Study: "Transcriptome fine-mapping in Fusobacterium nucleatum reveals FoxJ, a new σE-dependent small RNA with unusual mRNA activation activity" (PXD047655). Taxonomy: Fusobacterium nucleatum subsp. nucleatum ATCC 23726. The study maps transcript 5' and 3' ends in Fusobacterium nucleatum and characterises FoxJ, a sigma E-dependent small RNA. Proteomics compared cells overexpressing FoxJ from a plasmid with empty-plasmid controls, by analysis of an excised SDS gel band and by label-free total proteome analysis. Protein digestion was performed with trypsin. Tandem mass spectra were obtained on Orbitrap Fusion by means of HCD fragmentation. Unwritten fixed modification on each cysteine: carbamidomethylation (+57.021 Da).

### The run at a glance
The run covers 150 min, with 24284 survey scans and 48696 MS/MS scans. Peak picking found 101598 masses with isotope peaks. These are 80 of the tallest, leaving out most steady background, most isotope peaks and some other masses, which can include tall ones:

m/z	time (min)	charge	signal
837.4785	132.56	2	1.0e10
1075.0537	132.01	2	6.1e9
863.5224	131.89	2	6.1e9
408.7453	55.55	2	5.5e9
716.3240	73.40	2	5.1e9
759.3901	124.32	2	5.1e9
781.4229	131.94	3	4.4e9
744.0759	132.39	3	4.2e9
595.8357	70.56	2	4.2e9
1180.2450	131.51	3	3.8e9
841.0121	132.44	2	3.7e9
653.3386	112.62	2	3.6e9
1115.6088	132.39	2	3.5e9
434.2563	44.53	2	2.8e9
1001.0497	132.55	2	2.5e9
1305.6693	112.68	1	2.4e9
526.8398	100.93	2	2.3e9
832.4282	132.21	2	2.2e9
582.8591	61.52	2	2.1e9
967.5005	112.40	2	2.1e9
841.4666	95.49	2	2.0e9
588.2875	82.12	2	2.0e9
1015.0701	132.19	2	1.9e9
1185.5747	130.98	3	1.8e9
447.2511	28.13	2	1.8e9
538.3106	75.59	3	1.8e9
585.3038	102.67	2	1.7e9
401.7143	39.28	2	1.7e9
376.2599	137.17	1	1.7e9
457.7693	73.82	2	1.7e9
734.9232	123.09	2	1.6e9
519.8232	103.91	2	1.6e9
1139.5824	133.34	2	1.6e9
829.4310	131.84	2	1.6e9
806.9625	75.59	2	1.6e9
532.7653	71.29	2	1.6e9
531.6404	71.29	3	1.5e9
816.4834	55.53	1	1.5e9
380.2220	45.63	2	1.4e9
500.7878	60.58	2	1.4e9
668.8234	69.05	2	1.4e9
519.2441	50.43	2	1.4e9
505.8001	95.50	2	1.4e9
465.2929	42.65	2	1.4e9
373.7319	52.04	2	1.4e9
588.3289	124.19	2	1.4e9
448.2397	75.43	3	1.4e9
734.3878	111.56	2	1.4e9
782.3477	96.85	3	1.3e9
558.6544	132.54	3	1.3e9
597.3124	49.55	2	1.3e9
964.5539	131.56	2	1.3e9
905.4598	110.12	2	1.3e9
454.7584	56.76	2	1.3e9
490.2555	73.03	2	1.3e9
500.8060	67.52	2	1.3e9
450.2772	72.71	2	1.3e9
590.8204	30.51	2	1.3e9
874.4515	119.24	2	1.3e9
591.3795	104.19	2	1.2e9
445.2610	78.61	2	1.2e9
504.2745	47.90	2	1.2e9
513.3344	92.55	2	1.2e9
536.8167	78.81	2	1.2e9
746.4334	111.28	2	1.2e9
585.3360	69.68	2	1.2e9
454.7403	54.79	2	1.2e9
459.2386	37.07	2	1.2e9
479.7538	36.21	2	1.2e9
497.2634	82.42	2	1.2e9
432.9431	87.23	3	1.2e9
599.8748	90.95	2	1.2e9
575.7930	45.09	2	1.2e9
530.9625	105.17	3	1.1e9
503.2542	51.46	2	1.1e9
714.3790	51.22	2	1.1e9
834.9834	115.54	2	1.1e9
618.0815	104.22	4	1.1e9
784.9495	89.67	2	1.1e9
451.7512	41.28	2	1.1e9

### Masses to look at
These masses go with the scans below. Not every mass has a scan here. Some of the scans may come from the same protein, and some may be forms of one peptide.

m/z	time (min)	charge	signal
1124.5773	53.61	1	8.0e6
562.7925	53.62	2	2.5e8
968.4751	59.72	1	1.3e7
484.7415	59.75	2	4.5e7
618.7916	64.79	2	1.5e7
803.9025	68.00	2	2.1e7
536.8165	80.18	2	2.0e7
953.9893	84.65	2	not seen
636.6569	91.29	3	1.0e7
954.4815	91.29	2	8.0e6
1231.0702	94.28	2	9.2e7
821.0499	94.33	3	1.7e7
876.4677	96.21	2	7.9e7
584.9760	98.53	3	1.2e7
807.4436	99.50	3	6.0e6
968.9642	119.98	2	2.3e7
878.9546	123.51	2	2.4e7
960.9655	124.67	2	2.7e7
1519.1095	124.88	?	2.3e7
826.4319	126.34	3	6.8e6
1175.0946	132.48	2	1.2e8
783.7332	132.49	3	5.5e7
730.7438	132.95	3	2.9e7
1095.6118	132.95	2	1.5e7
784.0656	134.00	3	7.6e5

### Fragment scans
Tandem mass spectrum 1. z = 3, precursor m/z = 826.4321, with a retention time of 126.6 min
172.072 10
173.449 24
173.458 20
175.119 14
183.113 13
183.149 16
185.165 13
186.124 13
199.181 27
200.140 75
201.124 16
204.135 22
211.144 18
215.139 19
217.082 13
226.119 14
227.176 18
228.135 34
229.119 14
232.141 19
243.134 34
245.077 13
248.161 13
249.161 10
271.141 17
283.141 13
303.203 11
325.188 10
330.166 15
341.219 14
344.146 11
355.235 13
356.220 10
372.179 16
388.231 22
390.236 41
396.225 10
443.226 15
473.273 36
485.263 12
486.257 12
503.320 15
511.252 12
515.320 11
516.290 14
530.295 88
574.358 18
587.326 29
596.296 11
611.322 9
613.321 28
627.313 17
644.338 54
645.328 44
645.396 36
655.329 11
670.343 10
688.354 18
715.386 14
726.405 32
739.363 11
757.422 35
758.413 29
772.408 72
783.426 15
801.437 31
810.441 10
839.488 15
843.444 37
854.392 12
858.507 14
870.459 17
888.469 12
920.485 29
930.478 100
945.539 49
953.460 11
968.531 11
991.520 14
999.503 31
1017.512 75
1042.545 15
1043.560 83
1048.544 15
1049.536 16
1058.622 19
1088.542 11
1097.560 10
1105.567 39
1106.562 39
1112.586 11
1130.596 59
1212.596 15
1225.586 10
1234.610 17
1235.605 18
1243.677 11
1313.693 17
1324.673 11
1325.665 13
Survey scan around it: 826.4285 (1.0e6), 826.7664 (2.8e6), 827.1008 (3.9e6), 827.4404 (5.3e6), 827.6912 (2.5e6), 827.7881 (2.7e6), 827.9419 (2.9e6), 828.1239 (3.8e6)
Peak assignments: {"y2 +TK": 248.161, "y4 +PQ": 473.273, "y5 +G": 530.295, "y6 +N": 644.338, "y7 +I": 757.422, "y8 +Y": 920.485, "y9 +A": 991.520, "y10 +G": 1048.544, "y11 +G": 1105.567, "y12 +E": 1234.610, "b4": 486.257, "b6 +TT": 688.354, "b7 +I": 801.437, "b8 +S": 888.469, "b9 +E": 1017.512, "b10 +I": 1130.596, "b11 +L": 1243.677, "y4-H2O++": 228.135, "y6-NH3": 627.313, "y11-NH3": 1088.542, "b2-H2O": 226.119, "b6-H2O": 670.343, "b7-H2O": 783.426, "b8-H2O": 870.459, "b9-H2O": 999.503, "b10-H2O": 1112.586, "b21-H2O++": 1106.562, "internal GPQ": 283.141, "internal ISE": 330.166, "internal EIL": 356.220, "internal EILE": 485.263, "y12 M+1": 1235.605}
Sequence: KDIETTISEILEGGAYINGPQTK (confident)
Source protein: DegT/DnrJ/EryC1/StrS aminotransferase family protein (degT, D5RFH1)

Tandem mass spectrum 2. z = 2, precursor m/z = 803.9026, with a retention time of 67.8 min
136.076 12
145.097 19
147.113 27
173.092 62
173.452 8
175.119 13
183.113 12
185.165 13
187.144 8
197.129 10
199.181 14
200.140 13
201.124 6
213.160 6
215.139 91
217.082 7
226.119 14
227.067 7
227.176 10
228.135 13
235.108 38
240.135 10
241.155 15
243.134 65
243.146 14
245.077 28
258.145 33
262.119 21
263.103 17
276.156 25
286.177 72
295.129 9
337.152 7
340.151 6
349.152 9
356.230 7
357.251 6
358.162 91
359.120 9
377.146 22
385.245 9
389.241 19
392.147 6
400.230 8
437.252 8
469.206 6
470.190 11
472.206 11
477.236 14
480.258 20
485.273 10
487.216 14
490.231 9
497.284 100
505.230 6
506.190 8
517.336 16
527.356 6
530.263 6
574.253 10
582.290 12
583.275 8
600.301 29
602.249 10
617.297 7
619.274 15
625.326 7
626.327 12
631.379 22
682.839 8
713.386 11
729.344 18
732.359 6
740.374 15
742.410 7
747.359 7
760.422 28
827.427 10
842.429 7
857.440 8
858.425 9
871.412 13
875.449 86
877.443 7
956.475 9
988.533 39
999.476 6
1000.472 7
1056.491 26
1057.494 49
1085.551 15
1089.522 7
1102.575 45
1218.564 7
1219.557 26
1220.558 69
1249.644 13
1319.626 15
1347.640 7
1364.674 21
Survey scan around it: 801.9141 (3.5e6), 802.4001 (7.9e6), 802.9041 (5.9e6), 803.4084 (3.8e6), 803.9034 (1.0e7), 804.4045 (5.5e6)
Peak assignments: {"y1 +K": 147.113, "y2 +E": 276.156, "y3 +I": 389.241, "y4 +K": 517.336, "y5 +N": 631.379, "y6 +E": 760.422, "y7 +D": 875.449, "y8 +I": 988.533, "y9 +N": 1102.575, "y10 +F": 1249.644, "y10++": 625.326, "y11 +D": 1364.674, "y11++": 682.839, "y12++ +E": 747.359, "b2 +LE": 243.134, "b3 +D": 358.162, "b4 +F": 505.230, "b5 +N": 619.274, "b6 +I": 732.359, "b10": 1218.564, "y2-H2O": 258.145, "y6-H2O": 742.410, "y7-H2O": 857.440, "y7-NH3": 858.425, "y9-NH3": 1085.551, "y11-NH3": 1347.640, "b3-H2O": 340.151, "b4-H2O": 487.216, "b5-NH3": 602.249, "a2": 215.139, "a4": 477.236, "internal NKI": 356.230, "internal DEN": 359.120, "internal DFN": 377.146, "internal EDF": 392.147, "internal NIDE": 472.206, "internal ENKI": 485.273, "internal DFNI": 490.231, "internal EDFN": 506.190}
Sequence: LEDFNIDENKIEK (confident)
Source protein: DegT/DnrJ/EryC1/StrS aminotransferase family protein (degT, D5RFH1)

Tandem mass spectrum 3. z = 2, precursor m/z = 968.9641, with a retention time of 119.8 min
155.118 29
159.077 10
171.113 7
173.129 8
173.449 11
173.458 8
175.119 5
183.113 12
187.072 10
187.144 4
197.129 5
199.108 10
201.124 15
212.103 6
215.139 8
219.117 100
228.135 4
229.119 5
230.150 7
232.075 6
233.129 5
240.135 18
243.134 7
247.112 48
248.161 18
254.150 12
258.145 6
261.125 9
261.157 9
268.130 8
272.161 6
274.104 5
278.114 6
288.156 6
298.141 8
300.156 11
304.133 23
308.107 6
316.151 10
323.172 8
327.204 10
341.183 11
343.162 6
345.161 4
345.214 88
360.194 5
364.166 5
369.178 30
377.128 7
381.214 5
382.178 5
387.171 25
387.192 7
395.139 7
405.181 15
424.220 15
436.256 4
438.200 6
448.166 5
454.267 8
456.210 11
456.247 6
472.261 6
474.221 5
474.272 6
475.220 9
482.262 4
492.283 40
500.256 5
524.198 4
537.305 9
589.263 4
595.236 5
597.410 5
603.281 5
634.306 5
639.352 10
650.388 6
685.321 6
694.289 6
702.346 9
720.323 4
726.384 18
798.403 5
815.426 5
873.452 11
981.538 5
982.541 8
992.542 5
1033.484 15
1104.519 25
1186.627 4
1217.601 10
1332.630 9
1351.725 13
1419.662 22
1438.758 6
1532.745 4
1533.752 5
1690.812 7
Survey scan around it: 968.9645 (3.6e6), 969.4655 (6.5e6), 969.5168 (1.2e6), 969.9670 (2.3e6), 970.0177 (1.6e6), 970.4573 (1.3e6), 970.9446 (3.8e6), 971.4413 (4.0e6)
Peak assignments: {"y2 +TK": 248.161, "y3 +P": 345.214, "y4 +F": 492.283, "y5 +F": 639.352, "y6 +S": 726.384, "y7 +F": 873.452, "y8 +C": 1033.484, "y9 +A": 1104.519, "y10 +I": 1217.601, "y11 +D": 1332.630, "y12 +S": 1419.662, "y13 +L": 1532.745, "y15 +GT": 1690.812, "b2 +M[Oxidation]V": 247.112, "b3 +G": 304.133, "b4 +T": 405.181, "b7 +LSD": 720.323, "y2-H2O": 230.150, "y3-H2O": 327.204, "y4-H2O": 474.272, "b2-CH4SO": 183.113, "b3-CH4SO": 240.135, "b4-CH4SO": 341.183, "b4-H2O": 387.171, "b5-CH4SO": 454.267, "b5-H2O": 500.256, "a2": 219.117, "internal GT": 159.077, "internal PT-CO": 171.113, "internal LS-CO": 173.129, "internal TL-CO": 187.144, "internal TL-H2O": 197.129, "internal PT": 199.108, "internal LS": 201.124, "internal TL": 215.139, "internal DI": 229.119, "internal AC": 232.075, "internal GTL-H2O": 254.150, "internal VGT": 258.145, "internal GTL": 272.161, "internal LSD-H2O": 298.141, "internal DIA": 300.156, "internal CF": 308.107, "internal LSD": 316.151, "internal IAC": 345.161, "internal FSF-H2O": 364.166, "internal CFS-H2O": 377.128, "internal FSF": 382.178, "internal CFS": 395.139, "y13 M+1": 1533.752}
Sequence: M[Oxidation]VGTLSDIACFSFFPTK (confident)
Source protein: DegT/DnrJ/EryC1/StrS aminotransferase family protein (degT, D5RFH1)

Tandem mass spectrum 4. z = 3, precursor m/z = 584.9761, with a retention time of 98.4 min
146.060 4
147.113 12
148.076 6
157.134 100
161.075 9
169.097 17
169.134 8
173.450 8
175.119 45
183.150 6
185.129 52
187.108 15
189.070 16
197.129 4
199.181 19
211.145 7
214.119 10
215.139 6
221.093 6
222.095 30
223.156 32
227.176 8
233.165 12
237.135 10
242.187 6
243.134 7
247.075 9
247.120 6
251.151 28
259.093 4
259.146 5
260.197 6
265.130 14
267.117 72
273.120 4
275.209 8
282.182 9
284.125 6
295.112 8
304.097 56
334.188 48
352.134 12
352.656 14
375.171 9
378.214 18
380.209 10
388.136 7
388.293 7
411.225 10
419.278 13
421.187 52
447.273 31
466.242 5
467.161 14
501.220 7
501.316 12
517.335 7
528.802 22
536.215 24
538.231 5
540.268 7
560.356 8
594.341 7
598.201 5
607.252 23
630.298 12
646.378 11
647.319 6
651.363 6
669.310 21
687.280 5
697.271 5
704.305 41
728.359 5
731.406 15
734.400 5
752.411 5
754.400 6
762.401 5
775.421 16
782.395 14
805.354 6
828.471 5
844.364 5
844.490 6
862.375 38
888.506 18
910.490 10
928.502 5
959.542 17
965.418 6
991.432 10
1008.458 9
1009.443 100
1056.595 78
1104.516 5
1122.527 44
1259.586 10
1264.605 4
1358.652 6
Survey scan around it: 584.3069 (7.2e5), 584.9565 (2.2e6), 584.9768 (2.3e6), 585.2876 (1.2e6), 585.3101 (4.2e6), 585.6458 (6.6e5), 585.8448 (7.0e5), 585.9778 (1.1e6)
Peak assignments: {"y1 +R": 175.119, "y3 +MD": 421.187, "y4 +N[Deamidated]": 536.215, "y5 +A": 607.252, "y6 +P": 704.305, "y6++": 352.656, "y7 +T": 805.354, "y8 +G": 862.375, "y9 +F": 1009.443, "y10 +I": 1122.527, "y11 +H": 1259.586, "y11++": 630.298, "y12 +V": 1358.652, "y13++ +P": 728.359, "b2 +AI": 185.129, "y2-NH3": 273.120, "y6-NH3": 687.280, "y8-H2O": 844.364, "y9-H2O": 991.432, "y10-H2O": 1104.516, "a2": 157.134, "internal PAN[Deamidated]": 284.125, "internal PVH": 334.188, "internal IPVH": 447.273, "internal PVHIF": 594.341, "internal PVHIFG": 651.363}
Sequence: AIIPVHIFGTPAN[Deamidated]MDR (confident)
Source protein: DegT/DnrJ/EryC1/StrS aminotransferase family protein (degT, D5RFH1)

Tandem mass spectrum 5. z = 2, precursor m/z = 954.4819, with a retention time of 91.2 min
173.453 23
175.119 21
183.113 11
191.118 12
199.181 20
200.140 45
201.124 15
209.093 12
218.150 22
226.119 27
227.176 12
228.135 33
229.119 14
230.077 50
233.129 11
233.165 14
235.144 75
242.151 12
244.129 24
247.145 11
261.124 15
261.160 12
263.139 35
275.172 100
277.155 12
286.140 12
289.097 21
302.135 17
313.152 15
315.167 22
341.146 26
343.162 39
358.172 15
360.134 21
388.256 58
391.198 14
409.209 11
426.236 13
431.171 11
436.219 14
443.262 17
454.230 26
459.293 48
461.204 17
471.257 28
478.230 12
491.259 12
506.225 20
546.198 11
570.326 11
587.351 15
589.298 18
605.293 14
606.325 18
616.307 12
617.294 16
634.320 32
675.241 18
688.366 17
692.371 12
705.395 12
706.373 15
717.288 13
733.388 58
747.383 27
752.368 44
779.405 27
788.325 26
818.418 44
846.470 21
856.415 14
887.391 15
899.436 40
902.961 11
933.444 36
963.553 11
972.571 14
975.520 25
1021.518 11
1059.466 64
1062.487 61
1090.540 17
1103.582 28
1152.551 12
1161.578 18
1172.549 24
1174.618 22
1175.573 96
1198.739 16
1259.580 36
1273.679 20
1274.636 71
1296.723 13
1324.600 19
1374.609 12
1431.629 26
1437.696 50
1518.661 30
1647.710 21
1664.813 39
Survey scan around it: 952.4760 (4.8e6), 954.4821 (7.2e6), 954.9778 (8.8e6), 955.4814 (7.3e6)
Peak assignments: {"y2 +AK": 218.150, "y3 +G": 275.172, "y4 +I": 388.256, "y5 +A": 459.293, "y6 +Q": 587.351, "y7 +C": 747.383, "y8 +A": 818.418, "y9 +D": 933.444, "y10 +E": 1062.487, "y11 +I": 1175.573, "y12 +V": 1274.636, "y13 +Y": 1437.696, "b2 +KN[Deamidated]": 244.129, "b3 +N": 358.172, "b4 +L": 471.257, "b5 +Y": 634.320, "b6 +V": 733.388, "b7 +I": 846.470, "b8 +E": 975.520, "b9 +D": 1090.540, "b10 +A": 1161.578, "y2-H2O": 200.140, "y2-NH3": 201.124, "y6-NH3": 570.326, "b2-H2O": 226.119, "b3-NH3": 341.146, "b4-NH3": 454.230, "b5-H2O": 616.307, "b5-NH3": 617.294, "a4": 443.262, "a5": 606.325, "a6": 705.395, "internal NL": 228.135, "internal N[Deamidated]N": 230.077, "internal YV-CO": 235.144, "internal AIG": 242.151, "internal YV": 263.139, "internal LY": 277.155, "internal CQ": 289.097, "internal N[Deamidated]NL": 343.162, "internal ACQ": 360.134, "internal NLY": 391.198, "internal ACQA": 431.171, "internal N[Deamidated]NLY": 506.225}
Sequence: KN[Deamidated]NLYVIEDACQAIGAK (fairly confident); KNN[Deamidated]LYVIEDACQAIGAK (doubtful)
Source protein: DegT/DnrJ/EryC1/StrS aminotransferase family protein (degT, D5RFH1)

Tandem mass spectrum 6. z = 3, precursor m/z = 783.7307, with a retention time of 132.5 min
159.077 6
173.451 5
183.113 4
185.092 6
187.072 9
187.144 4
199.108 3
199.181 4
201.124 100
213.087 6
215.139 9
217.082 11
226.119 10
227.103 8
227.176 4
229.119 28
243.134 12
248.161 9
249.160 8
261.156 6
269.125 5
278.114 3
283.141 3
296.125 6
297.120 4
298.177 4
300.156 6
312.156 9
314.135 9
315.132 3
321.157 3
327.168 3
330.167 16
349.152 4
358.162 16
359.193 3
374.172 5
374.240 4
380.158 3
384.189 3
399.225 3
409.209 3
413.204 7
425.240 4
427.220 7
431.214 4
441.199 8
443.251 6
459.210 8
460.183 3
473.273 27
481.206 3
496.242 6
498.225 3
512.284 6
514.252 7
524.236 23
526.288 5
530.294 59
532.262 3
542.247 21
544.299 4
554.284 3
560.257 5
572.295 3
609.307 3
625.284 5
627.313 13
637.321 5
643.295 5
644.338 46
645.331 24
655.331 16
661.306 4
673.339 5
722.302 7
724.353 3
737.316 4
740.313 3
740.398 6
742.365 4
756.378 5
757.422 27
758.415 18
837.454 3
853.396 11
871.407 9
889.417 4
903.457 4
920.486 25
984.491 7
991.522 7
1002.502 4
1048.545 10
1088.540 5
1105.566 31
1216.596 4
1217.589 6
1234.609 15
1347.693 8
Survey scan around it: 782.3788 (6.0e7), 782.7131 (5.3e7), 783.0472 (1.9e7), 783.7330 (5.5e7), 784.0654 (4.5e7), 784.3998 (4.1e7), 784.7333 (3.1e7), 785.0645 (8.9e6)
Against scan 1, the neutral mass is about 128.10 Da lighter. Shared peaks include scan 1's y5, y6, y7, y8, y9, y10, y11 and y12. Moved by the same mass: that scan's b4 to 358.162 (b3 here), b6 to 560.257 (b5 here), b7 to 673.339 (b6 here), b9 to 889.417 (b8 here), b10 to 1002.502 (b9 here).
Peak assignments: {"y2 +TK": 248.161, "y4 +PQ": 473.273, "y5 +G": 530.294, "y6 +N": 644.338, "y7 +I": 757.422, "y8 +Y": 920.486, "y9 +A": 991.522, "y10 +G": 1048.545, "y11 +G": 1105.566, "y12 +E": 1234.609, "y13 +L": 1347.693, "b2 +DI": 229.119, "b3 +E": 358.162, "b4 +T": 459.210, "b5 +T": 560.257, "b6 +I": 673.339, "b8 +SE": 889.417, "b9 +I": 1002.502, "y3-NH3": 359.193, "y5-H2O": 512.284, "y6-NH3": 627.313, "y7-NH3": 740.398, "y8-NH3": 903.457, "y11-NH3": 1088.540, "y12-H2O": 1216.596, "y12-NH3": 1217.589, "b4-H2O": 441.199, "b5-H2O": 542.247, "b6-H2O": 655.331, "b7-H2O": 742.365, "b8-H2O": 871.407, "b9-H2O": 984.491, "a2": 201.124, "a3": 330.167, "a4": 431.214, "a5": 532.262, "internal EG-CO": 159.077, "internal EG": 187.072, "internal TI-CO": 187.144, "internal IL-CO": 199.181, "internal TI": 215.139, "internal SE": 217.082, "internal PQ": 226.119, "internal IL": 227.176, "internal IE": 243.134, "internal NGP": 269.125, "internal GPQ": 283.141, "internal LEG": 300.156, "internal EGGA": 315.132, "internal PQT": 327.168, "internal GGAY": 349.152, "internal GPQT": 384.189, "internal ISEI": 443.251}
Sequence: DIETTISEILEGGAYINGPQTK (confident)
Source protein: DegT/DnrJ/EryC1/StrS aminotransferase family protein (degT, D5RFH1)

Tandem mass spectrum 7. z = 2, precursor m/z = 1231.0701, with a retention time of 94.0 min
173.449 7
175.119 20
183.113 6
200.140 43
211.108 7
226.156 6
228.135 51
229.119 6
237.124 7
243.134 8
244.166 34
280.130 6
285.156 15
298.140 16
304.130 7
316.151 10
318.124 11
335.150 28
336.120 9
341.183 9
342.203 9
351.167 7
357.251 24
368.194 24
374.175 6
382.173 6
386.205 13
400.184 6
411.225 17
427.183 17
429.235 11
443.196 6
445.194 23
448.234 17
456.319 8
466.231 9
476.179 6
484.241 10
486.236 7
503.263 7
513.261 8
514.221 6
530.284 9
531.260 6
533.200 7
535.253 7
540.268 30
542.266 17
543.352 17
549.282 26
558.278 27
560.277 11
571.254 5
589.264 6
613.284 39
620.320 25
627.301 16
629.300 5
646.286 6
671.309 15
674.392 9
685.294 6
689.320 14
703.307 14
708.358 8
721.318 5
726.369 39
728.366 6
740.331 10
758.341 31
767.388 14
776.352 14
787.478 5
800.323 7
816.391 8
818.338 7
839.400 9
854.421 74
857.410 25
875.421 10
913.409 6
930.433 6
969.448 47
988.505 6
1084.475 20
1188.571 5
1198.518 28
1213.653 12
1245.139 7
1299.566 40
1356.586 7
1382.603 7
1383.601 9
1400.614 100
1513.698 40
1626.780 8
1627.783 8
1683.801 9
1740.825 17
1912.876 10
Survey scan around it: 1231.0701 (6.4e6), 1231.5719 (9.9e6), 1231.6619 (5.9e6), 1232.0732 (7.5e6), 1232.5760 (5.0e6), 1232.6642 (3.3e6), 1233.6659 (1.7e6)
Peak assignments: {"y1 +R": 175.119, "y2 +C": 335.150, "y3 +I": 448.234, "y4 +T": 549.282, "y5 +A": 620.320, "y6 +F": 767.388, "y7 +S": 854.421, "y8 +D": 969.448, "y9 +D": 1084.475, "y10 +N": 1198.518, "y11 +T": 1299.566, "y12 +T": 1400.614, "y13 +I": 1513.698, "y14 +L": 1626.780, "y15 +G": 1683.801, "y16 +G": 1740.825, "b2 +NL": 228.135, "b3 +G": 285.156, "b4 +T": 386.205, "b7 +YGD": 721.318, "b19": 1912.876, "y2-NH3": 318.124, "y12-H2O": 1382.603, "b2-NH3": 211.108, "b4-H2O": 368.194, "b5-H2O": 531.260, "b6-NH3": 589.264, "b7-H2O": 703.307, "b9-NH3": 818.338, "b10-H2O": 930.433, "a2": 200.140, "internal YGD": 336.120, "y12-H2O M+1": 1383.601, "y14 M+1": 1627.783}
Sequence: NLGTYGDGGLITTNDDSFATICR (confident)
Source protein: DegT/DnrJ/EryC1/StrS aminotransferase family protein (degT, D5RFH1)

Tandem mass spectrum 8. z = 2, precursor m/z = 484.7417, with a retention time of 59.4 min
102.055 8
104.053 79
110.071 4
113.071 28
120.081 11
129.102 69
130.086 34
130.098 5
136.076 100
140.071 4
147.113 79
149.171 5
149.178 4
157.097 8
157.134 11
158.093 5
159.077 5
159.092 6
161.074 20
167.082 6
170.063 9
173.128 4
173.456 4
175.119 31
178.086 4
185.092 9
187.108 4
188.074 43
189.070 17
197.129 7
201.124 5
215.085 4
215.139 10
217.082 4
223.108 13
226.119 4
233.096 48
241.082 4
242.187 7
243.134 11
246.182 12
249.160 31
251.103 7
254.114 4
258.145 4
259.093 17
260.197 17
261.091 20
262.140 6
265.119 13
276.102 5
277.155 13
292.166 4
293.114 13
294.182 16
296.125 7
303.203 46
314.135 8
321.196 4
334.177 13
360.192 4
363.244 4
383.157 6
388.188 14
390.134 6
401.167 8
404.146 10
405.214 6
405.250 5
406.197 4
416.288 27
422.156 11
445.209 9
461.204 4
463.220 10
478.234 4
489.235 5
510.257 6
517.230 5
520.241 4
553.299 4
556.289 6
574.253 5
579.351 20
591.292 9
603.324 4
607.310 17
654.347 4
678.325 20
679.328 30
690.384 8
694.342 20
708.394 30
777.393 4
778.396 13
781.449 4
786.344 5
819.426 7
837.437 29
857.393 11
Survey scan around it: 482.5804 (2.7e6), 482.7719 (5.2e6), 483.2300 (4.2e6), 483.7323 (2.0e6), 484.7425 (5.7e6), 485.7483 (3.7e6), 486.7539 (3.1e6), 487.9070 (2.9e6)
Peak assignments: {"y1 +K": 147.113, "y2 +V": 246.182, "y3 +G": 303.203, "y4 +L": 416.288, "y5 +Y": 579.351, "y6 +E": 708.394, "y7 +E": 837.437, "b2 +ME": 261.091, "b3 +E": 390.134, "y1-H2O": 129.102, "y1-NH3": 130.086, "y6-H2O": 690.384, "y7-H2O": 819.426, "a2": 233.096, "internal YLG": 334.177, "internal EYL-H2O": 388.188, "internal EEY-H2O": 404.146, "internal EYL": 406.197, "internal EEY": 422.156, "internal EYLG": 463.220, "imm. E": 102.055, "imm. M": 104.053, "imm. Y": 136.076}
Sequence: MEEYLGVK (confident)
Source protein: DegT/DnrJ/EryC1/StrS aminotransferase family protein (degT, D5RFH1)

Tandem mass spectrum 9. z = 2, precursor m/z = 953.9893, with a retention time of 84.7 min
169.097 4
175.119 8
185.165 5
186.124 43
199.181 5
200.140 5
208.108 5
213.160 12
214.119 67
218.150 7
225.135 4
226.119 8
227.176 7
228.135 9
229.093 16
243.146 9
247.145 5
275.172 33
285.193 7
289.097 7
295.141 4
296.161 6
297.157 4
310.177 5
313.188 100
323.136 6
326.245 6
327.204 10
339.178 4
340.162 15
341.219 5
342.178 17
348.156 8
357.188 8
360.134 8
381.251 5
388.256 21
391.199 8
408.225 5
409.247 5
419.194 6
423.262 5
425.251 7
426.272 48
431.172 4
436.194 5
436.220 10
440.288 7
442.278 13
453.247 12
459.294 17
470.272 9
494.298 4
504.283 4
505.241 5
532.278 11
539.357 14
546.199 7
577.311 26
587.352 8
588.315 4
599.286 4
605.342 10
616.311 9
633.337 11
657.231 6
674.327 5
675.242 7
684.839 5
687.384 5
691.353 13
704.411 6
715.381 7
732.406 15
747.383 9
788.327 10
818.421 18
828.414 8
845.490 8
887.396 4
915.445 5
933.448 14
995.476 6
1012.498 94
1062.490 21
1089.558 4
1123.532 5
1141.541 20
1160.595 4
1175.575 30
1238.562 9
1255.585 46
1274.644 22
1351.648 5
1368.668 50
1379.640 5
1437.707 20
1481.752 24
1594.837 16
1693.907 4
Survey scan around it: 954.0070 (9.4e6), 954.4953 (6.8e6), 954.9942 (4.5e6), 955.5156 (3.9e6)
Relative to scan 5, the neutral mass is about 0.99 Da lighter. The peaks in common include that scan's y6, y7, y8, y9, y10, y11, y12 and y13. Moved by the same mass: scan 5's b2 to 243.146, b3 to 357.188, b4 to 470.272, b5 to 633.337, b6 to 732.406.
Peak assignments: {"y2 +AK": 218.150, "y3 +G": 275.172, "y4 +I": 388.256, "y5 +A": 459.294, "y6 +Q": 587.352, "y7 +C": 747.383, "y8 +A": 818.421, "y9 +D": 933.448, "y10 +E": 1062.490, "y11 +I": 1175.575, "y12 +V": 1274.644, "y13 +Y": 1437.707, "b2 +KN": 243.146, "b3 +N": 357.188, "b4 +L": 470.272, "b5 +Y": 633.337, "b6 +V": 732.406, "b7 +I": 845.490, "b9 +ED": 1089.558, "b10 +A": 1160.595, "y2-H2O": 200.140, "y9-H2O": 915.445, "b2-H2O": 225.135, "b2-NH3": 226.119, "b3-H2O": 339.178, "b3-NH3": 340.162, "b4-NH3": 453.247, "b5-NH3": 616.311, "b6-NH3": 715.381, "a4": 442.278, "a5": 605.342, "a6": 704.411, "internal NNL": 342.178, "internal ACQ": 360.134, "internal NLY": 391.199, "internal ACQA": 431.172, "internal NNLY": 505.241}
Sequence: KNNLYVIEDACQAIGAK (confident)
Source protein: DegT/DnrJ/EryC1/StrS aminotransferase family protein (degT, D5RFH1)
Probable second peptide in the scan: NVVLILNEPSHNPTGFR, 2+, precursor 954.01. Ions: y1 175.119, b2 214.119, b3 313.188, b4 426.272, b5 539.357, y5 577.311, y6 691.353, y7 828.414, y9 1012.498, y10 1141.541, y11 1255.585, y12 1368.668, y13 1481.752, y14 1594.837, y15 1693.907

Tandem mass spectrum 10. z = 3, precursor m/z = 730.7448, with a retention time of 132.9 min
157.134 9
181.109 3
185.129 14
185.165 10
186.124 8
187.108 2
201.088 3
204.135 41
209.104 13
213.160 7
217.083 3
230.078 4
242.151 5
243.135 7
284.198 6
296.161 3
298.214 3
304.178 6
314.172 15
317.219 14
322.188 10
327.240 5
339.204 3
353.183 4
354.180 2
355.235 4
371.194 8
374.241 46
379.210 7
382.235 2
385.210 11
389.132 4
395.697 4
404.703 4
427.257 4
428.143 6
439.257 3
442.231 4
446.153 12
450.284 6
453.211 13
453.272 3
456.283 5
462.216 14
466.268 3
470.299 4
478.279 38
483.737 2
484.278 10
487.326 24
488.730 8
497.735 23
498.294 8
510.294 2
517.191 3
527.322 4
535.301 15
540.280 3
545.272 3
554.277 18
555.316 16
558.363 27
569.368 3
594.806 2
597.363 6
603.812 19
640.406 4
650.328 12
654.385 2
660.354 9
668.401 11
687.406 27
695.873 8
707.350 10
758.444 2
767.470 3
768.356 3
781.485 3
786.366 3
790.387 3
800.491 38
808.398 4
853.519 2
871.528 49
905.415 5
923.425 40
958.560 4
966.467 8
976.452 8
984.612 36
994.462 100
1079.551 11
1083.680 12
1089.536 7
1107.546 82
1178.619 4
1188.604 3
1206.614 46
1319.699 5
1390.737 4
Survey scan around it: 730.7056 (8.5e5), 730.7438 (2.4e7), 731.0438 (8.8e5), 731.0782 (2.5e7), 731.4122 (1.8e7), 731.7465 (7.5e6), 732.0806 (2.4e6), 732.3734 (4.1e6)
Peak assignments: {"y2 +GK": 204.135, "y3 +I": 317.219, "y4 +G": 374.241, "y5 +L": 487.326, "y6 +A": 558.363, "y7 +E": 687.406, "y8 +L": 800.491, "y9 +A": 871.528, "y10 +I": 984.612, "y11 +V": 1083.680, "b2 +HA": 209.104, "b3 +I": 322.188, "b4 +G": 379.210, "b5 +V": 478.279, "b6 +G": 535.301, "b7 +N[Deamidated]": 650.328, "b8 +G": 707.350, "b8++": 354.180, "b9 +T": 808.398, "b9++": 404.703, "b10 +D": 923.425, "b10++": 462.216, "b11 +A": 994.462, "b11++": 497.735, "b12 +L": 1107.546, "b12++": 554.277, "b13 +V": 1206.614, "b13++": 603.812, "b14 +I": 1319.699, "b14++": 660.354, "b15 +A": 1390.737, "b15++": 695.873, "y2-H2O": 186.124, "y2-NH3": 187.108, "y5-NH3": 470.299, "y9-H2O": 853.519, "b3-H2O": 304.178, "b9-H2O": 790.387, "b9-H2O++": 395.697, "b10-H2O": 905.415, "b10-H2O++": 453.211, "b11-H2O": 976.452, "b11-H2O++": 488.730, "b12-H2O": 1089.536, "b12-H2O++": 545.272, "b13-H2O": 1188.604, "b13-H2O++": 594.806, "a2": 181.109, "a5": 450.284, "a11": 966.467, "a12": 1079.551, "a13": 1178.619, "internal AI-CO": 157.134, "internal AI": 185.129, "internal LV-CO": 185.165, "internal EA": 201.088, "internal LV": 213.160, "internal TD": 217.083, "internal GN[Deamidated]G": 230.078, "internal AIG": 242.151, "internal LE": 243.135, "internal ALV": 284.198, "internal ALE-H2O": 296.161, "internal IAL": 298.214, "internal ALE": 314.172, "internal ALGI": 355.235, "internal EALG": 371.194, "internal ALEA": 385.210, "internal N[Deamidated]GTD": 389.132, "internal IALE": 427.257}
Sequence: HAIGVGN[Deamidated]GTDALVIALEALGIGK (confident)
Source protein: DegT/DnrJ/EryC1/StrS aminotransferase family protein (degT, D5RFH1)

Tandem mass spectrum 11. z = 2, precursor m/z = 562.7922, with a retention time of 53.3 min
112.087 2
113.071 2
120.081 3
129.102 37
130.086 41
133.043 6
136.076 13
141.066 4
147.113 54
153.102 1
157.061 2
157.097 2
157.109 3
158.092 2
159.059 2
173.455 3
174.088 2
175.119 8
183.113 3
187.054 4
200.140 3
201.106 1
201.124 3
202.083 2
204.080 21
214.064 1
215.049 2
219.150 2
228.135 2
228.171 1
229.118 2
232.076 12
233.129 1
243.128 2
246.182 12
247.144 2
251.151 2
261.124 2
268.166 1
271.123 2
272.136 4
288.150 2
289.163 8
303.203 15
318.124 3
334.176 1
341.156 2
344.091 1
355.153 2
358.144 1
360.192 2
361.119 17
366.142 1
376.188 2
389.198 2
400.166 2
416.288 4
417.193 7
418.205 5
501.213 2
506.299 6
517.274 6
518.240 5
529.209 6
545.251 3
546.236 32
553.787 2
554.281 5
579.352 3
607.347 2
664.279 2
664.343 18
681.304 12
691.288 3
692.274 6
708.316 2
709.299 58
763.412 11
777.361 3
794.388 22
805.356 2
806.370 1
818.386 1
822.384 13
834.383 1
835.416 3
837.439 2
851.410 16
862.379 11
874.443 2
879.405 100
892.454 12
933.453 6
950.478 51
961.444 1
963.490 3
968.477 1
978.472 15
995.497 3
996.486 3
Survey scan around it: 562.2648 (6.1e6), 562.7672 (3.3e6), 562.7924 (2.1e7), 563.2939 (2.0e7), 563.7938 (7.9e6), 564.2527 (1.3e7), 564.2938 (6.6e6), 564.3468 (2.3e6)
Relative to scan 8, this peptide measures about 156.10 Da heavier. Recurring here: scan 8's y1, y2, y3, y4, y5 and y7. Moved by the same mass: scan 8's b2 to 417.193 (b3 here), b3 to 546.236 (b4 here).
Peak assignments: {"y1 +K": 147.113, "y2 +V": 246.182, "y3 +G": 303.203, "y4 +L": 416.288, "y5 +Y": 579.352, "y7 +EE": 837.439, "y8 +M": 968.477, "b2 +RM": 288.150, "b3 +E": 417.193, "b4 +E": 546.236, "b5 +Y": 709.299, "b5++": 355.153, "b6 +L": 822.384, "b7 +G": 879.405, "b8 +V": 978.472, "y1-H2O": 129.102, "y1-NH3": 130.086, "y2-H2O": 228.171, "b2-NH3": 271.123, "b3-NH3": 400.166, "b4-NH3": 529.209, "b5-H2O": 691.288, "b5-NH3": 692.274, "b6-NH3": 805.356, "b7-NH3": 862.379, "b8-NH3": 961.444, "a3": 389.198, "a4": 518.240, "a5": 681.304, "a6": 794.388, "a7": 851.410, "a8": 950.478, "prec-H2O++": 553.787, "prec-NH3++": 554.281, "internal GV": 157.097, "internal YLG": 334.176, "imm. R-NH3": 112.087, "imm. Y": 136.076}
Sequence: RMEEYLGVK (confident)
Source protein: DegT/DnrJ/EryC1/StrS aminotransferase family protein (degT, D5RFH1)

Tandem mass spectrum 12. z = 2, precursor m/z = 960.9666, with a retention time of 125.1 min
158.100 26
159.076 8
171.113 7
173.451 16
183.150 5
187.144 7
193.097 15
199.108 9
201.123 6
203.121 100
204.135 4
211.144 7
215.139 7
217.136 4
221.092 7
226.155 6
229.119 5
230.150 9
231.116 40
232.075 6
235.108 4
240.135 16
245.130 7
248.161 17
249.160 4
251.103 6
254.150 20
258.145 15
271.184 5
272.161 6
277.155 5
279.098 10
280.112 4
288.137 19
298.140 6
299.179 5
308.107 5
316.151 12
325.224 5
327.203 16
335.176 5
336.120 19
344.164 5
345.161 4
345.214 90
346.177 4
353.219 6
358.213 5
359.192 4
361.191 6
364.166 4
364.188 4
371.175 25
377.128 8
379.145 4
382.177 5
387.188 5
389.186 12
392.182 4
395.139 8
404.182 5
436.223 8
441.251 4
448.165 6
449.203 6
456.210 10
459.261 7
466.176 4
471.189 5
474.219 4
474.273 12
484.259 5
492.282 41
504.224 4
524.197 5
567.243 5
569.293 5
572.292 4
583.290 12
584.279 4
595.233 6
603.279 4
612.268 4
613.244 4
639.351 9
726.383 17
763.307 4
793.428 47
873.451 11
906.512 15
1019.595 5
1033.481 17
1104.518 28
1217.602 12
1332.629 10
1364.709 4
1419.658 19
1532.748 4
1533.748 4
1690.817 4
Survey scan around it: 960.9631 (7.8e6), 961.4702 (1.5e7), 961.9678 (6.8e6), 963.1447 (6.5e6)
Relative to scan 3, the neutral mass is about 16.00 Da lighter. Recurring here: scan 3's y7, y8, y9, y10, y11, y12, y13 and y15. Shifted by that mass: scan 3's b2 to 231.116, b3 to 288.137, b4 to 389.186.
Peak assignments: {"y2 +TK": 248.161, "y3 +P": 345.214, "y4 +F": 492.282, "y5 +F": 639.351, "y6 +S": 726.383, "y7 +F": 873.451, "y8 +C": 1033.481, "y9 +A": 1104.518, "y10 +I": 1217.602, "y11 +D": 1332.629, "y12 +S": 1419.658, "y13 +L": 1532.748, "y15 +GT": 1690.817, "b2 +MV": 231.116, "b3 +G": 288.137, "b4 +T": 389.186, "y2-H2O": 230.150, "y3-H2O": 327.203, "y4-H2O": 474.273, "b4-H2O": 371.175, "b5-H2O": 484.259, "a2": 203.121, "a4": 361.191, "internal GT": 159.076, "internal PT-CO": 171.113, "internal TL-CO": 187.144, "internal PT": 199.108, "internal LS": 201.123, "internal TL": 215.139, "internal FP-CO": 217.136, "internal DI": 229.119, "internal AC": 232.075, "internal FS": 235.108, "internal VGT-H2O": 240.135, "internal FP": 245.130, "internal GTL-H2O": 254.150, "internal VGT": 258.145, "internal GTL": 272.161, "internal CF-CO": 280.112, "internal LSD-H2O": 298.140, "internal CF": 308.107, "internal LSD": 316.151, "internal IAC": 345.161, "internal FPT": 346.177, "internal GTLS": 359.192, "internal FSF-H2O": 364.166, "internal CFS-H2O": 377.128, "internal ACF": 379.145, "internal FSF": 382.177, "internal SDIA": 387.188, "internal CFS": 395.139, "internal ACFS": 466.176, "y13 M+1": 1533.748}
Sequence: MVGTLSDIACFSFFPTK (confident)
Source protein: DegT/DnrJ/EryC1/StrS aminotransferase family protein (degT, D5RFH1)

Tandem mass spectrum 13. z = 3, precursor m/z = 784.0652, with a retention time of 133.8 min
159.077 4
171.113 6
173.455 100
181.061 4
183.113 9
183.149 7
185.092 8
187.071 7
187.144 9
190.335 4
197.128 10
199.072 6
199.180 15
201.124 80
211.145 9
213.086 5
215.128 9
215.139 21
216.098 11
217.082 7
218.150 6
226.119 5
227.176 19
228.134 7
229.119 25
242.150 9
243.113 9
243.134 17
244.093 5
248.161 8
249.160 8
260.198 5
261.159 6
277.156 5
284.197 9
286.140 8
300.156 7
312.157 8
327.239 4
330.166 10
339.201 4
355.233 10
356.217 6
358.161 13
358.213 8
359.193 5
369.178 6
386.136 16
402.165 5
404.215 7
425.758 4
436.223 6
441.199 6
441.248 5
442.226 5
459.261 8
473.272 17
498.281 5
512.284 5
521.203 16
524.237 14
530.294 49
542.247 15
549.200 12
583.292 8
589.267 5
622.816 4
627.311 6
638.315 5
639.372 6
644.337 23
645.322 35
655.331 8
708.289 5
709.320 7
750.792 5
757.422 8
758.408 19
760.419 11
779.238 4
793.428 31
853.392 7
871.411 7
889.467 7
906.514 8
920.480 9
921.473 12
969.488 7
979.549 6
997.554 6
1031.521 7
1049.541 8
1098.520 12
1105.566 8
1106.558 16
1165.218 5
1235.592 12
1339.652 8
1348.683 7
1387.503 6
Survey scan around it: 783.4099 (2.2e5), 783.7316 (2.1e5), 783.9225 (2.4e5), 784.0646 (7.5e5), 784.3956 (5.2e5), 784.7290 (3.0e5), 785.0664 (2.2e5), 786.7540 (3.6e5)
Compared with scan 6, this peptide measures about 1.00 Da heavier. Recurring here: that scan's b2, b3, y2, y4 and y5. Shifted by that mass: that scan's y7 to 758.408, y8 to 921.473, y10 to 1049.541, y11 to 1106.558, y12 to 1235.592.
Peak assignments: {"y2 +TK": 248.161, "y4 +PQ": 473.272, "y5 +G": 530.294, "y6 +N[Deamidated]": 645.322, "y7 +I": 758.408, "y8 +Y": 921.473, "y10 +GA": 1049.541, "y11 +G": 1106.558, "y12 +E": 1235.592, "y13 +L": 1348.683, "b2 +DI": 229.119, "b3 +E": 358.161, "y3-H2O": 358.213, "y3-NH3": 359.193, "y4-H2O++": 228.134, "y5-H2O": 512.284, "y6-H2O": 627.311, "y10-H2O": 1031.521, "b4-H2O": 441.199, "b5-H2O": 542.247, "b6-H2O": 655.331, "b8-H2O": 871.411, "a2": 201.124, "a3": 330.166, "internal EGG": 244.093, "internal IN[Deamidated]G": 286.140, "internal LEG": 300.156, "internal EIL": 356.217}
Sequence: DIETTISEILEGGAYIN[Deamidated]GPQTK (fairly confident)
Source protein: DegT/DnrJ/EryC1/StrS aminotransferase family protein (degT, D5RFH1)

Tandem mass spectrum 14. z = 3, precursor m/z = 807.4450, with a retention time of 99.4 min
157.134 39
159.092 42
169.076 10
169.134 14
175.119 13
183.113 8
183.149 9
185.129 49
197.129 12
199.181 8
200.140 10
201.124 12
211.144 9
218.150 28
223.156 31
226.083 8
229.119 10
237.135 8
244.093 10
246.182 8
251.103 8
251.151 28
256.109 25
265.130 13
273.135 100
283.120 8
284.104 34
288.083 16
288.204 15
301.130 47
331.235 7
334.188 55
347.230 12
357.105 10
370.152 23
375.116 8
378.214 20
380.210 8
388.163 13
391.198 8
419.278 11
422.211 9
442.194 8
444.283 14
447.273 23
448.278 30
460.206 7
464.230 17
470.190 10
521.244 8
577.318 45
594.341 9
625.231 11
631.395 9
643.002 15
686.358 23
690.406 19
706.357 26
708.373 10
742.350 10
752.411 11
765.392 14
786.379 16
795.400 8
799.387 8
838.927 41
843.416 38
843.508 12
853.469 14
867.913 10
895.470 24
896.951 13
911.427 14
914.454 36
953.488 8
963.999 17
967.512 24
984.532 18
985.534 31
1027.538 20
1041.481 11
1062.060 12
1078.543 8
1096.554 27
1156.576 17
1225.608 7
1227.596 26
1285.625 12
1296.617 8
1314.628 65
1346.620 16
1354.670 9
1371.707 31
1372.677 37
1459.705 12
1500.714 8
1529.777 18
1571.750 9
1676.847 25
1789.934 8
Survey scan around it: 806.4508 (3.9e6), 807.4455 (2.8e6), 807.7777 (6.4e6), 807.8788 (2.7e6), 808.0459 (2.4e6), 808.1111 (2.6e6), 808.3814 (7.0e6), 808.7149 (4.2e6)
Relative to scan 4, the neutral mass is about 667.41 Da heavier. The peaks in common include that scan's b2. Moved by the same mass, divided by the ion's charge: that scan's y6 to 1371.707 (y12 here), y6++ to 686.358 (y12++ here), y8 to 1529.777 (y14 here), y9 to 1676.847 (y15 here), y10 to 1789.934 (y16 here).
Peak assignments: {"y2 +AK": 218.150, "y3 +I": 331.235, "y7": 843.508, "y12": 1371.707, "y12++": 686.358, "y14 +GT": 1529.777, "y14++": 765.392, "y15 +F": 1676.847, "y15++": 838.927, "y16 +I": 1789.934, "y16++": 895.470, "y17++ +H": 963.999, "y19++ +PV": 1062.060, "y19+++": 708.373, "b2 +AI": 185.129, "b6": 631.395, "y2-H2O": 200.140, "y2-NH3": 201.124, "y12-NH3": 1354.670, "a2": 157.134, "internal PVH": 334.188, "internal IPVH": 447.273, "internal PVHIF": 594.341}
Sequence: AIIPVHIFGTPANMDRINEIAK (fairly confident)
Source protein: DegT/DnrJ/EryC1/StrS aminotransferase family protein (degT, D5RFH1)
Probable second peptide in the scan: NWSMENYIETTVK, 2+, precursor 807.88. Ions: y2 246.182, b2 301.130, y3 347.230, b3 388.163, y4 448.278, y5 577.318, y6 690.406, y7 853.469, y8 967.512, y9 1096.554, y10 1227.596, y11 1314.628, y12 1500.714

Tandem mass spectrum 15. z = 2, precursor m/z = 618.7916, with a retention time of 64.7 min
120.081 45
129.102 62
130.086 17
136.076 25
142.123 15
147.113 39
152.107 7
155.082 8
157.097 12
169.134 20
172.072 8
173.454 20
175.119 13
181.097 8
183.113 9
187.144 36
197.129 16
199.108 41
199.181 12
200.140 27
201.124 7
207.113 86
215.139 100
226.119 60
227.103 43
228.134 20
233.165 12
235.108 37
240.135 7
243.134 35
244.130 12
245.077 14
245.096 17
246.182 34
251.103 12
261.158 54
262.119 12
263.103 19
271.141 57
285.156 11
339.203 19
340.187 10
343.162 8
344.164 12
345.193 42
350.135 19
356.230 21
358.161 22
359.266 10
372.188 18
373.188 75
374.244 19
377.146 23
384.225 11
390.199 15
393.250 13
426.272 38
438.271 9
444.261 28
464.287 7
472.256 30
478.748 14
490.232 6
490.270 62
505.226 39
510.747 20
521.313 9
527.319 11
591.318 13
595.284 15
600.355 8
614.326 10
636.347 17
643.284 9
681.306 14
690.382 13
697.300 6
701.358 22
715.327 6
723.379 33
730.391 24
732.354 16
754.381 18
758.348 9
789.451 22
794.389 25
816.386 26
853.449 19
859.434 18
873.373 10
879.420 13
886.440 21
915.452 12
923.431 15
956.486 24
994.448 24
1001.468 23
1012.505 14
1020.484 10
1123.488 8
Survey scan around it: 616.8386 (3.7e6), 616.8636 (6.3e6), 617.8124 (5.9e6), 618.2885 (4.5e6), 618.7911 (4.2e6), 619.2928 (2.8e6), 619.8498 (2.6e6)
Against scan 2, the neutral mass is about 370.22 Da lighter. Recurring here: scan 2's b2, b3, b4, b6 and y1. Moved by the same mass: scan 2's y5 to 261.158 (y2 here), y6 to 390.199 (y3 here), y10 to 879.420 (y7 here), y11 to 994.448 (y8 here).
Peak assignments: {"y1 +K": 147.113, "y2 +N": 261.158, "y3 +E": 390.199, "y7": 879.420, "y8 +D": 994.448, "y9 +E": 1123.488, "b2 +LE": 243.134, "b3 +D": 358.161, "b4 +F": 505.226, "b6 +NI": 732.354, "y1-H2O": 129.102, "y1-NH3": 130.086, "y2-NH3": 244.130, "y3-H2O": 372.188, "b6-NH3": 715.327, "a2": 215.139, "internal NID": 343.162, "internal DFN": 377.146, "internal DFNI": 490.232, "imm. F": 120.081}
Sequence: LEDFNIDENK (confident)
Source protein: DegT/DnrJ/EryC1/StrS aminotransferase family protein (degT, D5RFH1)

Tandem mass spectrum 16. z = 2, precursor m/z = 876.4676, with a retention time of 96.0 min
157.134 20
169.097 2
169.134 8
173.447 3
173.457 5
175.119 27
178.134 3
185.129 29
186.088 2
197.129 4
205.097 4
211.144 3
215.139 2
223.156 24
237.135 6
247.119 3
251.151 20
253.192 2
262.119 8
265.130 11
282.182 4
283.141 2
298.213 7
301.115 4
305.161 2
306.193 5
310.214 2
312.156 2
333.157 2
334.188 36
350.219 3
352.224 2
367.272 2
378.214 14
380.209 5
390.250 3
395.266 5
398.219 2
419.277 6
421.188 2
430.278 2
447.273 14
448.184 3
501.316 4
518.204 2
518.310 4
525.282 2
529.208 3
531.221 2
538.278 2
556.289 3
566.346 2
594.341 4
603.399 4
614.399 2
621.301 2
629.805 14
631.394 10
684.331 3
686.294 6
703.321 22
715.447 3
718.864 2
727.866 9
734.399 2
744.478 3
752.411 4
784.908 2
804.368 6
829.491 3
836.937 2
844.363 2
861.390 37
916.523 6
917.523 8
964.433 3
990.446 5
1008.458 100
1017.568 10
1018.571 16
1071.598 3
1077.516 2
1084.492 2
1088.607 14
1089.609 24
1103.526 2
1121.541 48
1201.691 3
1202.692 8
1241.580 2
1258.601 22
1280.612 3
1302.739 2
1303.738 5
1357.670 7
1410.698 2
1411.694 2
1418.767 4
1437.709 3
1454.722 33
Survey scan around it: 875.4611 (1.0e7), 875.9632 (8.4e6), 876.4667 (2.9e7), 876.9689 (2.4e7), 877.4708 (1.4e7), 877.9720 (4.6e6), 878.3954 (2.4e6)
Compared with scan 4, the neutral mass is about 0.99 Da lighter. Shared peaks include that scan's b2, y1 and y3. Moved by the same mass: scan 4's y6 to 703.321, y7 to 804.368, y8 to 861.390, y9 to 1008.458, y10 to 1121.541.
Peak assignments: {"y1 +R": 175.119, "y3 +MD": 421.188, "y6 +PAN": 703.321, "y7 +T": 804.368, "y8 +G": 861.390, "y9 +F": 1008.458, "y10 +I": 1121.541, "y11 +H": 1258.601, "y11++": 629.805, "y12 +V": 1357.670, "y13 +P": 1454.722, "y13++": 727.866, "b2 +AI": 185.129, "b3 +I": 298.213, "b4 +P": 395.266, "b6 +VH": 631.394, "b7 +I": 744.478, "y4-NH3": 518.204, "y6-NH3": 686.294, "y8-NH3": 844.363, "y9-H2O": 990.446, "y10-H2O": 1103.526, "y11-NH3": 1241.580, "y13-NH3": 1437.709, "y13-H2O++": 718.864, "a2": 157.134, "a4": 367.272, "a6": 603.399, "internal PA": 169.097, "internal PV-CO": 169.134, "internal AN": 186.088, "internal PV": 197.129, "internal IP": 211.144, "internal HI-CO": 223.156, "internal VH": 237.135, "internal HI": 251.151, "internal PAN": 283.141, "internal IPV": 310.214, "internal PVH": 334.188, "internal VHI": 350.219, "internal HIF": 398.219, "internal IPVH": 447.273, "internal PANMD": 529.208, "internal PVHIF": 594.341}
Sequence: AIIPVHIFGTPANMDR (confident)
Source protein: DegT/DnrJ/EryC1/StrS aminotransferase family protein (degT, D5RFH1)
Probable second peptide in the scan: FGGADTLATSNTIAAAIR, 2+, precursor 875.46. Ions: b2 205.097, b3 262.119, b4 333.157, y4 430.278, b5 448.184, y5 501.316, y6 614.399, y7 715.447, y8 829.491, y9 916.523, y10 1017.568, y11 1088.607, y12 1201.691, y13 1302.739

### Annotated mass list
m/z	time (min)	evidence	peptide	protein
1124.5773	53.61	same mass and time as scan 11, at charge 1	RMEEYLGVK	degT
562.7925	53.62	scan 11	RMEEYLGVK	degT
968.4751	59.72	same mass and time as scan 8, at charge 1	MEEYLGVK	degT
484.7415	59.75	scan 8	MEEYLGVK	degT
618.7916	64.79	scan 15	LEDFNIDENK	degT
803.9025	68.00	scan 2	LEDFNIDENKIEK	degT
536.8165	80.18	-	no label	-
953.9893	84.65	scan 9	KNNLYVIEDACQAIGAK	degT
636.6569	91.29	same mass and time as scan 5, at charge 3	KN[Deamidated]NLYVIEDACQAIGAK (site uncertain)	degT
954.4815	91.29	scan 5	KN[Deamidated]NLYVIEDACQAIGAK (site uncertain)	degT
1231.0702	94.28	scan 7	NLGTYGDGGLITTNDDSFATICR	degT
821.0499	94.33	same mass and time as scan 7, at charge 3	NLGTYGDGGLITTNDDSFATICR	degT
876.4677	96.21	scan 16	AIIPVHIFGTPANMDR	degT
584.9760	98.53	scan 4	AIIPVHIFGTPAN[Deamidated]MDR	degT
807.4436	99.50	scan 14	AIIPVHIFGTPANMDRINEIAK	degT
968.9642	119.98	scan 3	M[Oxidation]VGTLSDIACFSFFPTK	degT
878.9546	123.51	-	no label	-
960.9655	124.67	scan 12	MVGTLSDIACFSFFPTK	degT
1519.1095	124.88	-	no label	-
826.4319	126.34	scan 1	KDIETTISEILEGGAYINGPQTK	degT
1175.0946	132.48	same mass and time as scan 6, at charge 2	DIETTISEILEGGAYINGPQTK	degT
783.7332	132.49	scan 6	DIETTISEILEGGAYINGPQTK	degT
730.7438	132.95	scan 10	HAIGVGN[Deamidated]GTDALVIALEALGIGK	degT
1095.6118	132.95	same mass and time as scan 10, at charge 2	HAIGVGN[Deamidated]GTDALVIALEALGIGK	degT
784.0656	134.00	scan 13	DIETTISEILEGGAYIN[Deamidated]GPQTK	degT

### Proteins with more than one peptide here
- Scans 1, 2, 3, 4, 5, 6, 7, 8, 9, 10, 11, 12, 13, 14, 15 and 16: 12 peptides of DegT/DnrJ/EryC1/StrS aminotransferase family protein (degT, D5RFH1). These scans cover residues 24-46, 51-82, 114-126, 134-172 and 177-216 of its 402 residues.